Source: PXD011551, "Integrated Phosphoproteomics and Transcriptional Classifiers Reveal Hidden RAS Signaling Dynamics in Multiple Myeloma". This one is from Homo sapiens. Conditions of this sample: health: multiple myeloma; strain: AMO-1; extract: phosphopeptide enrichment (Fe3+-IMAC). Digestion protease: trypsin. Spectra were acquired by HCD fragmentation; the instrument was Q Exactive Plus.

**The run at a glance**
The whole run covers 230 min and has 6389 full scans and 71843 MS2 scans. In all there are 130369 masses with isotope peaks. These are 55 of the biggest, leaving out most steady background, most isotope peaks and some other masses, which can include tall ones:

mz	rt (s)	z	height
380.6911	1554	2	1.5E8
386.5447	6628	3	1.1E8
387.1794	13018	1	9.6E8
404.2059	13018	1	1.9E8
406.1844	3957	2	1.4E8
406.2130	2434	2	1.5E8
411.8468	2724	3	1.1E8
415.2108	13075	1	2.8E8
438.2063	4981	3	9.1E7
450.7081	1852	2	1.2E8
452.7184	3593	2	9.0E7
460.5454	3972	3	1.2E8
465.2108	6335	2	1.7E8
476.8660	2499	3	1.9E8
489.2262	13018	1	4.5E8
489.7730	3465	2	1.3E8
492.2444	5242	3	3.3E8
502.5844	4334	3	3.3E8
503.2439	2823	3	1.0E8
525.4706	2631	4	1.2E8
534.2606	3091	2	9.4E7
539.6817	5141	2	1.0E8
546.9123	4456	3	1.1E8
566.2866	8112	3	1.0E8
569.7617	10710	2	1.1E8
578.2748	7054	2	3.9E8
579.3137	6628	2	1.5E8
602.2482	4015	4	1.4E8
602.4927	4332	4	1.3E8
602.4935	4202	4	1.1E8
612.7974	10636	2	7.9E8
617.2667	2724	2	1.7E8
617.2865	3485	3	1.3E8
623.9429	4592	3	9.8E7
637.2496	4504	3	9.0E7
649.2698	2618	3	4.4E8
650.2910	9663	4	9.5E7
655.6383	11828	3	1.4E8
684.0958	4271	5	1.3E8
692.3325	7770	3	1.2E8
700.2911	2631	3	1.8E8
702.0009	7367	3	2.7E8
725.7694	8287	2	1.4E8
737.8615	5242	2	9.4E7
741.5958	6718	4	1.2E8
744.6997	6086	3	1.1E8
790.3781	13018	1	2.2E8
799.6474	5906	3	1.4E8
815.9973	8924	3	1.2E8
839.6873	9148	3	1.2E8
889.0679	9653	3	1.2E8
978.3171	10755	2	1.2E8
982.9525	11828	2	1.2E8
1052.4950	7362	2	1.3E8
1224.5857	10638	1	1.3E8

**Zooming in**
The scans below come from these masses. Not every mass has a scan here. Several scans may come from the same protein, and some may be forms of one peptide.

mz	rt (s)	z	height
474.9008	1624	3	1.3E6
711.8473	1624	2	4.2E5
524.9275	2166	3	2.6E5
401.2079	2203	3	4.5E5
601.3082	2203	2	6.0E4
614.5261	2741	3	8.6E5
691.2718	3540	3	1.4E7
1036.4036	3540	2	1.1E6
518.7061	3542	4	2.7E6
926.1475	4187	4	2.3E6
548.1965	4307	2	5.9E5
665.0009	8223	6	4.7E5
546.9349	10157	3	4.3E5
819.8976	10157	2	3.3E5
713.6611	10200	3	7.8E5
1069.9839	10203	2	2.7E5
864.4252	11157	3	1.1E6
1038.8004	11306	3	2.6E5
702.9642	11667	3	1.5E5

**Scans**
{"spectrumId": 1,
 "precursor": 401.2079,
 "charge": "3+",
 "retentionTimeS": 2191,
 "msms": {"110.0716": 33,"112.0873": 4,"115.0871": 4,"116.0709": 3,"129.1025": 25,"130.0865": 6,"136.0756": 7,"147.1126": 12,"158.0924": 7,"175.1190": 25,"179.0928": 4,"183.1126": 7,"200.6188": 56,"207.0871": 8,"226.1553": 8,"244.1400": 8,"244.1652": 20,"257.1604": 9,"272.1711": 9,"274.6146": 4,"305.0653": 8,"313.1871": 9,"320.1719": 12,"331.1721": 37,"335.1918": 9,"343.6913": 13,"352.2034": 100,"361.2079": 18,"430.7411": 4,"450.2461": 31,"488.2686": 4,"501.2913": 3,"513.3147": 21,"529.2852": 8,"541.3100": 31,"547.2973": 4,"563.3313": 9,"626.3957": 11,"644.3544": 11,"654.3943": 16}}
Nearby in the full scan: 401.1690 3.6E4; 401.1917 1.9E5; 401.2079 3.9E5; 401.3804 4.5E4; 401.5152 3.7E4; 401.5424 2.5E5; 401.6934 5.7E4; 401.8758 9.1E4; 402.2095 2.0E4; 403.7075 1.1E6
Matched peaks: 147.1126 -> y1, 244.1652 -> y2, 274.6146 -> y4^2+, 244.1400 -> b2, 331.1721 -> b3, 541.3100 -> b5, 654.3943 -> b6, 129.1025 -> y1-H2O, 130.0865 -> y1-NH3, 226.1553 -> y2-H2O, 313.1871 -> y3-H3PO4, 450.2461 -> y4-H3PO4, 563.3313 -> y5-H3PO4, 430.7411 -> b8-H3PO4^2+, 513.3147 -> a5, 626.3957 -> a6, 110.0716 -> immonium H, 112.0873 -> immonium R-NH3
Peptide matches:
- SRSPIIHS[Phospho]PK (confidence 99%)
Protein: Pre-mRNA cleavage complex 2 protein Pcf11 (PCF11, O94913)

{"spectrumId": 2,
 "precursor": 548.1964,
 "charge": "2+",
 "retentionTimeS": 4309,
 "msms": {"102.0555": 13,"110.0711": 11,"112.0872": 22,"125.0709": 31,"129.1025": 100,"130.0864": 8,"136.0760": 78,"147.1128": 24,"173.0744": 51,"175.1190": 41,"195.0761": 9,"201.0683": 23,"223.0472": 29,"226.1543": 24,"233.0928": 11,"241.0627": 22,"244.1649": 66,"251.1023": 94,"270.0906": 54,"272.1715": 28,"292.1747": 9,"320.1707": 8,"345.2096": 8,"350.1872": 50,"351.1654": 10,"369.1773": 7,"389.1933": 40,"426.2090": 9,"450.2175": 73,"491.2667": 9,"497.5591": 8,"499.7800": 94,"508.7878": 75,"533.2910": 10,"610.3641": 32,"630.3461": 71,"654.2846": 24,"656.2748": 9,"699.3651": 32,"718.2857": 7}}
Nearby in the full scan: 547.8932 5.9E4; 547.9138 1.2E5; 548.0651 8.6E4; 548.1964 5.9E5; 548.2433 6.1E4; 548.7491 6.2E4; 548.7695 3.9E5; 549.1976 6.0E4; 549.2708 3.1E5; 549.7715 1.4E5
Matched peaks: 147.1128 -> y1, 244.1649 -> y2, 345.2096 -> y3, 533.2910 -> y5, 630.3461 -> y6, 129.1025 -> y1-H2O, 130.0864 -> y1-NH3, 226.1543 -> y2-H2O, 699.3651 -> y7-H3PO4, 350.1872 -> y7-H3PO4^2+, 201.0683 -> b2-H3PO4
Peptide matches:
- S[Phospho]MS[Phospho]PTSTPK (confidence 99%)
Protein: Pre-mRNA cleavage complex 2 protein Pcf11 (PCF11, O94913)

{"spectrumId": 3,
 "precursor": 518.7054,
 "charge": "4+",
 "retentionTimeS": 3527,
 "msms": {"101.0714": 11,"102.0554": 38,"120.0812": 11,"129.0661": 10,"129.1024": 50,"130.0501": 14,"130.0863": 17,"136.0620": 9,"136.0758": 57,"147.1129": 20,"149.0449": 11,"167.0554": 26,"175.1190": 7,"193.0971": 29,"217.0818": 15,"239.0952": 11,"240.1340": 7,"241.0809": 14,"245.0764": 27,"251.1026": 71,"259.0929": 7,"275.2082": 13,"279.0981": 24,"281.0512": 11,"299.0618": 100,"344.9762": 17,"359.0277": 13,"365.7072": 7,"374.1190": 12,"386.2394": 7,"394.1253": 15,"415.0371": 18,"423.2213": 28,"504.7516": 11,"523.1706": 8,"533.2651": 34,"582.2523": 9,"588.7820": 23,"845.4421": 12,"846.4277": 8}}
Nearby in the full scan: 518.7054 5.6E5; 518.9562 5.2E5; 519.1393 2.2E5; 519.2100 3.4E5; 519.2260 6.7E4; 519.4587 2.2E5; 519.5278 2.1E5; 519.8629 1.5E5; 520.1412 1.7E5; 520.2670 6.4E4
Matched peaks: 147.1129 -> y1, 275.2082 -> y2, 582.2523 -> y9^2+, 279.0981 -> b2, 394.1253 -> b3, 523.1706 -> b4, 129.1024 -> y1-H2O, 130.0863 -> y1-NH3, 386.2394 -> y3-H2O, 365.7072 -> y6-H3PO4^2+, 845.4421 -> y7-H3PO4, 423.2213 -> y7-H3PO4^2+, 504.7516 -> y8-H3PO4^2+, 533.2651 -> y9-H3PO4^2+, 251.1026 -> a2, 374.1190 -> int(DEE), 101.0714 -> immonium Q, 102.0554 -> immonium E, 136.0758 -> immonium Y
Peptide matches:
- DYDEEEQGYDS[Phospho]EKEKK (confidence 99%)
Protein: Serine/arginine-rich splicing factor 11 (SRSF11, Q05519)

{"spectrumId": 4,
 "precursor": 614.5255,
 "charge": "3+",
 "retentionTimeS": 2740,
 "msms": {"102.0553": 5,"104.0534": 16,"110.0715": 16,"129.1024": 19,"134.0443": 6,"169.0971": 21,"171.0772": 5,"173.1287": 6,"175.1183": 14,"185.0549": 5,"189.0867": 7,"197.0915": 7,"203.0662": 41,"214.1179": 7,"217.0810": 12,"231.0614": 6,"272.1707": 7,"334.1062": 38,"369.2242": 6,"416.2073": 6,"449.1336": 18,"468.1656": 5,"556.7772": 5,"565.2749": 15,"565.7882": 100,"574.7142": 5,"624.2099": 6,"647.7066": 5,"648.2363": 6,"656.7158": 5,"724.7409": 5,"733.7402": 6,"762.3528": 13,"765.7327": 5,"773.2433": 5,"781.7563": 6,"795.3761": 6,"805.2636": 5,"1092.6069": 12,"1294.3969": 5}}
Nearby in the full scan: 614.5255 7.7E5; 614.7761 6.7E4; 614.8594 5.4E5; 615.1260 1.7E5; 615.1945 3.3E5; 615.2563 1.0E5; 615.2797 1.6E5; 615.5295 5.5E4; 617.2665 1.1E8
Matched peaks: 134.0443 -> y1, 214.1179 -> b2, 574.7142 -> b10^2+, 648.2363 -> b11^2+, 203.0662 -> y2-H3PO4, 334.1062 -> y3-H3PO4, 449.1336 -> y4-H3PO4, 765.7327 -> y13-H3PO4^2+, 197.0915 -> b2-NH3, 102.0553 -> immonium E, 104.0534 -> immonium M, 110.0715 -> immonium H
Peptide matches:
- VNGDDHHEEDM[Oxidation]DMS[Phospho]D (confidence 90%)
Protein: Serine/arginine-rich splicing factor 11 (SRSF11, Q05519)

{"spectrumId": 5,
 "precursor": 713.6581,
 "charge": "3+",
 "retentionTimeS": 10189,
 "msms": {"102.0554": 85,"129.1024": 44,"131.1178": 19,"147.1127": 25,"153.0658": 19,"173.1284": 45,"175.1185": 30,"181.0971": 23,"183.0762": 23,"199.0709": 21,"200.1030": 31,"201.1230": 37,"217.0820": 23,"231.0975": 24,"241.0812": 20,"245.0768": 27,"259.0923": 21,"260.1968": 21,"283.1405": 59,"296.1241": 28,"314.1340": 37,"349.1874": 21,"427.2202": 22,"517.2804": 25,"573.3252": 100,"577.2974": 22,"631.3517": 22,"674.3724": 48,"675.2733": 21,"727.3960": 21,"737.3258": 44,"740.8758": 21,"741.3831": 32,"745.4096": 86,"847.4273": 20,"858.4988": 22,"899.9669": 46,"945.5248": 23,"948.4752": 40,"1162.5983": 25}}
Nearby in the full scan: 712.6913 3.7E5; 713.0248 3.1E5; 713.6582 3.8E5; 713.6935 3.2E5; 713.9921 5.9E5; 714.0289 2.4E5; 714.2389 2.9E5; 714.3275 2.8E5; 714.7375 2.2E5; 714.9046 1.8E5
Matched peaks: 147.1127 -> y1, 260.1968 -> y2, 573.3252 -> y5, 674.3724 -> y6, 745.4096 -> y7, 858.4988 -> y8, 945.5248 -> y9, 675.2733 -> b6, 129.1024 -> y1-H2O, 727.3960 -> y7-H2O, 577.2974 -> b6-H3PO4, 737.3258 -> b7-H3PO4, 201.1230 -> a2, 296.1241 -> int(PSE-H2O), 314.1340 -> int(PSE), 427.2202 -> int(PSEI), 102.0554 -> immonium E
Peptide matches:
- IDT[Phospho]PPAC[Carbamidomethyl]TEESIATPSEIK (confidence 95%)
Protein: Pre-mRNA cleavage complex 2 protein Pcf11 (PCF11, O94913)

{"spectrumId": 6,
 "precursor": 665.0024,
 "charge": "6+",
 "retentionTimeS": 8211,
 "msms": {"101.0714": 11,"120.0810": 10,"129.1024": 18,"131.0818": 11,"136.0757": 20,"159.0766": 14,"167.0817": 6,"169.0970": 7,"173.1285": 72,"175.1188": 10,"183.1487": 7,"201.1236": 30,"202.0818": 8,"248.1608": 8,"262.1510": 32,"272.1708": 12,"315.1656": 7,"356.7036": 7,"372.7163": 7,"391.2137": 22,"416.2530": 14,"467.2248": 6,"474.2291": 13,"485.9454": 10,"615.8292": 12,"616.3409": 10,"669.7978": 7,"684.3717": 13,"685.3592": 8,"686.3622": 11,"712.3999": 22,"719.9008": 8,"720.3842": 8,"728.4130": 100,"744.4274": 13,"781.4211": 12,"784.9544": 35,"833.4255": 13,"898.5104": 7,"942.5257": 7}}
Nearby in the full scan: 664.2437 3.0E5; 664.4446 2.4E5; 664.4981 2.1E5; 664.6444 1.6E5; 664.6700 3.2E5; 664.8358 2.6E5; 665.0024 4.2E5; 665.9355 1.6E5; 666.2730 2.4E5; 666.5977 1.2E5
Matched peaks: 175.1188 -> y1, 272.1708 -> y2, 474.2291 -> y4, 712.3999 -> b6, 101.0714 -> immonium Q, 136.0757 -> immonium Y
Peptide matches:
- LGLIEWLENTVTLKDLLLNTMSQEEKAAY[Phospho]LSDPR via the M+1 peak (confidence 10%)
- LGLIEWLEN[Deamidated]TVTLKDLLLNT[Phospho]MSQEEKAAYLSDPR (confidence 10%)
- LGLIEWLENTVTLKDLLLN[Deamidated]T[Phospho]MSQEEKAAYLSDPR (confidence 5%)
- LGLIEWLENTVTLKDLLLNTMS[Phospho]QEEKAAYLSDPR via the M+1 peak (confidence 5%)
Protein: DNA-dependent protein kinase catalytic subunit (PRKDC, P78527), if the peptide is right

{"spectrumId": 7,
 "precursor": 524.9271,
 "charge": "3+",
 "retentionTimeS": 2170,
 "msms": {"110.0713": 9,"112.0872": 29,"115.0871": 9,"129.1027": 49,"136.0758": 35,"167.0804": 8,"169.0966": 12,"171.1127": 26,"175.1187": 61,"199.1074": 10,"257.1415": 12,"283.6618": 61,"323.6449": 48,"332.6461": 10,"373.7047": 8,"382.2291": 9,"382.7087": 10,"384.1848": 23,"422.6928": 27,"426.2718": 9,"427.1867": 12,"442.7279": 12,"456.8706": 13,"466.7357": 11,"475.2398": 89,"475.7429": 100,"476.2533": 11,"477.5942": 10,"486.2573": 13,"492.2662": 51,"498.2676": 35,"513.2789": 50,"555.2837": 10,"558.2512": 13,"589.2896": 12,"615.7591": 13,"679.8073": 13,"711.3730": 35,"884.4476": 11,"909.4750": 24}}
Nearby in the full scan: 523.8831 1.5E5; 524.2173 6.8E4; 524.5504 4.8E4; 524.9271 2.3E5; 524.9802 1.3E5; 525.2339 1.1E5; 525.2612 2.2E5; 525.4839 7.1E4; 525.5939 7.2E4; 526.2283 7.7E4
Matched peaks: 175.1187 -> y1, 513.2789 -> y5, 257.1415 -> y5^2+, 711.3730 -> y7, 909.4750 -> y9, 332.6461 -> b5^2+, 382.2291 -> b3-H3PO4, 283.6618 -> b5-H3PO4^2+, 323.6449 -> b5-H2O^2+, 382.7087 -> b7-H3PO4^2+, 422.6928 -> b7-H2O^2+, 492.2662 -> p-H3PO4^3+, 112.0872 -> immonium R-NH3
Peptide matches:
- RRS[Phospho]PSPTPTPGPSR (confidence 50%)
- RRSPS[Phospho]PTPTPGPSR (confidence 40%)
Protein: Histone H3-like centromeric protein A (CENPA, P49450)

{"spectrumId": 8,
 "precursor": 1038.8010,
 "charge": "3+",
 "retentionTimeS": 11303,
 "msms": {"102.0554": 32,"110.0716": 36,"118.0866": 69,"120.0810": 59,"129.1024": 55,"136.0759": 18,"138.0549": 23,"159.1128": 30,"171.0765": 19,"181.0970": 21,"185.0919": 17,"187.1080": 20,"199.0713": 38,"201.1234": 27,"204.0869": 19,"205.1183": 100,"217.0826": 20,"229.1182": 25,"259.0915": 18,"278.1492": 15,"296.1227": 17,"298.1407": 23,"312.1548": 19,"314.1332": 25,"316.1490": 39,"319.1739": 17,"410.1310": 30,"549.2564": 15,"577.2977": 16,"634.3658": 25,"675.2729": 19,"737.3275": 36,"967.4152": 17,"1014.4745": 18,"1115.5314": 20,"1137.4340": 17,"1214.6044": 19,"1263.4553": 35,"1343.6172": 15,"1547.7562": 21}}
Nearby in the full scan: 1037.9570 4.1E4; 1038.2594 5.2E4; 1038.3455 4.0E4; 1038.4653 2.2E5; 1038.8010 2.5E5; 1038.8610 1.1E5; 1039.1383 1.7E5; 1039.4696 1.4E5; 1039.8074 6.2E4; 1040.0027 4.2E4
Matched peaks: 118.0866 -> y1, 205.1183 -> y2, 1547.7562 -> y14, 229.1182 -> b2, 410.1310 -> b3, 675.2729 -> b6, 187.1080 -> y2-H2O, 316.1490 -> y3-H2O, 1343.6172 -> y25-H2O^2+, 312.1548 -> b3-H3PO4, 577.2977 -> b6-H3PO4, 737.3275 -> b7-H3PO4, 967.4152 -> b9-H3PO4, 1263.4553 -> b11-H2O, 201.1234 -> a2, 185.0919 -> int(PS), 199.0713 -> int(ES-H2O), 217.0826 -> int(ES), 259.0915 -> int(EE), 296.1227 -> int(PSE-H2O), 314.1332 -> int(PSE), 102.0554 -> immonium E
Peptide matches:
- IDT[Phospho]PPAC[Carbamidomethyl]TEESIATPSEIKTENDTVESV via the M+1 peak (confidence 90%)
Protein: Pre-mRNA cleavage complex 2 protein Pcf11 (PCF11, O94913)

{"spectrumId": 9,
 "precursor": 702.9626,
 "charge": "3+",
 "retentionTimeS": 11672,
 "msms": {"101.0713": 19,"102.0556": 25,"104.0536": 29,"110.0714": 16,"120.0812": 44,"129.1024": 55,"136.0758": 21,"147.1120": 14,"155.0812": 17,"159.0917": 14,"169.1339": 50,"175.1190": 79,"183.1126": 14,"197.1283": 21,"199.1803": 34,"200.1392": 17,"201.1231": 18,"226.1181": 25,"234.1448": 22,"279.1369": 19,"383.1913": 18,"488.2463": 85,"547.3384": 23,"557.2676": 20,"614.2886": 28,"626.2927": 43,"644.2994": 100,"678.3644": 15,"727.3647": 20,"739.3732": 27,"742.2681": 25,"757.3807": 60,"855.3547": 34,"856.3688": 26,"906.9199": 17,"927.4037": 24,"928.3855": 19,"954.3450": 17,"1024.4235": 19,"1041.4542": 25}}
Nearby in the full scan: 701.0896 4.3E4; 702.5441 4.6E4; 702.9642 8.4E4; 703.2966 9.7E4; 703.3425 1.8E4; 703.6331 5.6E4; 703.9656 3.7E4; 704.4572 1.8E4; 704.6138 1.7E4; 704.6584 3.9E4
Matched peaks: 175.1190 -> y1, 488.2463 -> y4, 855.3547 -> y7, 954.3450 -> b8, 557.2676 -> y5-H3PO4, 279.1369 -> y5-H3PO4^2+, 644.2994 -> y6-H3PO4, 757.3807 -> y7-H3PO4, 856.3688 -> b8-H3PO4, 927.4037 -> b9-H3PO4, 1041.4542 -> b10-H3PO4, 199.1803 -> a2, 183.1126 -> int(LS-H2O), 201.1231 -> int(LS), 102.0556 -> immonium E
Peptide matches:
- LLSS[Phospho]NEDDANILSS[Phospho]PTDR (confidence 45%)
- LLS[Phospho]SNEDDANILSS[Phospho]PTDR (confidence 40%)
Protein: Mediator of RNA polymerase II transcription subunit 24 (MED24, O75448)

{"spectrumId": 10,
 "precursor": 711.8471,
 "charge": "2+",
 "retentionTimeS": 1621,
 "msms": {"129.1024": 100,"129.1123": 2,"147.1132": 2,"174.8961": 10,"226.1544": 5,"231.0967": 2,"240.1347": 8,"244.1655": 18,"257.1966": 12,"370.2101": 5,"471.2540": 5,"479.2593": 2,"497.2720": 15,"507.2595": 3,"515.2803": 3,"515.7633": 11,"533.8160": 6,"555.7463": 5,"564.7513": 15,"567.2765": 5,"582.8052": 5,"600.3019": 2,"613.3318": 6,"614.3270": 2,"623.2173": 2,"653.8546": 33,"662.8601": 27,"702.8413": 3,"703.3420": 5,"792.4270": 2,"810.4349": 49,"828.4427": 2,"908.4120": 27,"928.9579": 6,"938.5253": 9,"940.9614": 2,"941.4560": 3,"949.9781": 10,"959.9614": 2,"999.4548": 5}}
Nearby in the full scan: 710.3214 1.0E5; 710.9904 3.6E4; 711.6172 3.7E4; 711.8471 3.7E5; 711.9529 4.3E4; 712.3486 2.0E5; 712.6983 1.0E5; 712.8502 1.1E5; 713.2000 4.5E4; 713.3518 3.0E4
Matched peaks: 147.1132 -> y1, 244.1655 -> y2, 908.4120 -> y8, 582.8052 -> y10^2+, 515.2803 -> b4, 129.1024 -> y1-H2O, 226.1544 -> y2-H2O, 370.2101 -> y4-H3PO4, 471.2540 -> y5-H3PO4, 600.3019 -> y6-H3PO4, 810.4349 -> y8-H3PO4, 938.5253 -> y9-H3PO4, 533.8160 -> y10-H3PO4^2+, 497.2720 -> b4-H2O, 231.0967 -> a2, 662.8601 -> p-H3PO4^2+, 702.8413 -> p-H2O^2+, 257.1966 -> int(KK)
Peptide matches:
- EEKKPIETGS[Phospho]PK (confidence 95%)
Protein: Serine/arginine-rich splicing factor 11 (SRSF11, Q05519)

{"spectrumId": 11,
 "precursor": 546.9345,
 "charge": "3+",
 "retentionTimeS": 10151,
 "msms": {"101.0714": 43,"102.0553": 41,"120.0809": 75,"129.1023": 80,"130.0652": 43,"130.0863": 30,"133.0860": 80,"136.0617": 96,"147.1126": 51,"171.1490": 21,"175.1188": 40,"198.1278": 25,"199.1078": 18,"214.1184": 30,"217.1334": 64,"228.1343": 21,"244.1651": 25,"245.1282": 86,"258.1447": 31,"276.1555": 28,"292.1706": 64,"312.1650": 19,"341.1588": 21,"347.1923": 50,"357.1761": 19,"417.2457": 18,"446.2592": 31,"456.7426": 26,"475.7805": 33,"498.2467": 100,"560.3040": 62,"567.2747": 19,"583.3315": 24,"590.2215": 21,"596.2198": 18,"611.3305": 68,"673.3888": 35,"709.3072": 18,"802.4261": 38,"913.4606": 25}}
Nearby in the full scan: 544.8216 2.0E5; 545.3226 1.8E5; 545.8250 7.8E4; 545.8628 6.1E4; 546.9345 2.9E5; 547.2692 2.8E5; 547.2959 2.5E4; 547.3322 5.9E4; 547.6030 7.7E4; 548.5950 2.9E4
Matched peaks: 147.1126 -> y1, 276.1555 -> y2, 347.1923 -> y3, 446.2592 -> y4, 560.3040 -> y5, 673.3888 -> y6, 802.4261 -> y7, 596.2198 -> b5, 709.3072 -> b6, 129.1023 -> y1-H2O, 130.0863 -> y1-NH3, 258.1447 -> y2-H2O, 913.4606 -> y8-NH3, 456.7426 -> y8-H2O^2+, 312.1650 -> b4-H3PO4, 498.2467 -> b5-H3PO4, 611.3305 -> b6-H3PO4, 357.1761 -> int(EIN), 101.0714 -> immonium Q, 102.0553 -> immonium E
Peptide matches:
- KGGS[Phospho]WIQEINVAEK (confidence 99%)
Protein: DNA-dependent protein kinase catalytic subunit (PRKDC, P78527)

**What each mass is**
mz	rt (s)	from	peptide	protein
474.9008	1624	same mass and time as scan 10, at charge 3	EEKKPIETGS[Phospho]PK	SRSF11
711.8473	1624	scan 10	EEKKPIETGS[Phospho]PK	SRSF11
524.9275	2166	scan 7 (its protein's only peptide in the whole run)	RRS[Phospho]PSPTPTPGPSR (site uncertain)	CENPA (rests on one peptide)
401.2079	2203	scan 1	SRSPIIHS[Phospho]PK	PCF11
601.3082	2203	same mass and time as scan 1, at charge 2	SRSPIIHS[Phospho]PK	PCF11
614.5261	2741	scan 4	VNGDDHHEEDM[Oxidation]DMS[Phospho]D	SRSF11
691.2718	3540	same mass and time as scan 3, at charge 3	DYDEEEQGYDS[Phospho]EKEKK	SRSF11
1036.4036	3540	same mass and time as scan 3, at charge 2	DYDEEEQGYDS[Phospho]EKEKK	SRSF11
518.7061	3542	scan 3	DYDEEEQGYDS[Phospho]EKEKK	SRSF11
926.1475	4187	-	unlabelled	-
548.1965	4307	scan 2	S[Phospho]MS[Phospho]PTSTPK	PCF11
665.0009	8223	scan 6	LGLIEWLENTVTLKDLLLNTMSQEEKAAY[Phospho]LSDPR via the M+1 peak (only a guess)	PRKDC, if the peptide is right
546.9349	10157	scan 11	KGGS[Phospho]WIQEINVAEK	PRKDC
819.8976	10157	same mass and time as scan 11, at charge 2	KGGS[Phospho]WIQEINVAEK	PRKDC
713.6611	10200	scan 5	IDT[Phospho]PPAC[Carbamidomethyl]TEESIATPSEIK	PCF11
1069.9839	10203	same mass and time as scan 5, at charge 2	IDT[Phospho]PPAC[Carbamidomethyl]TEESIATPSEIK	PCF11
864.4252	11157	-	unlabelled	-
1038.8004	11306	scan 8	IDT[Phospho]PPAC[Carbamidomethyl]TEESIATPSEIKTENDTVESV via the M+1 peak	PCF11
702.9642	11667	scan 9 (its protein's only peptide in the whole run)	LLSS[Phospho]NEDDANILSS[Phospho]PTDR (site uncertain)	MED24 (rests on one peptide)

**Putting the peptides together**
- Scans 1, 2, 5 and 8: 4 peptides of Pre-mRNA cleavage complex 2 protein Pcf11 (PCF11, O94913). These scans cover residues 487-496, 509-517 and 1528-1555 of its 1555 residues.
- Scans 3, 4 and 10: 3 peptides of Serine/arginine-rich splicing factor 11 (SRSF11, Q05519). These scans cover residues 424-451 and 470-484 of its 484 residues.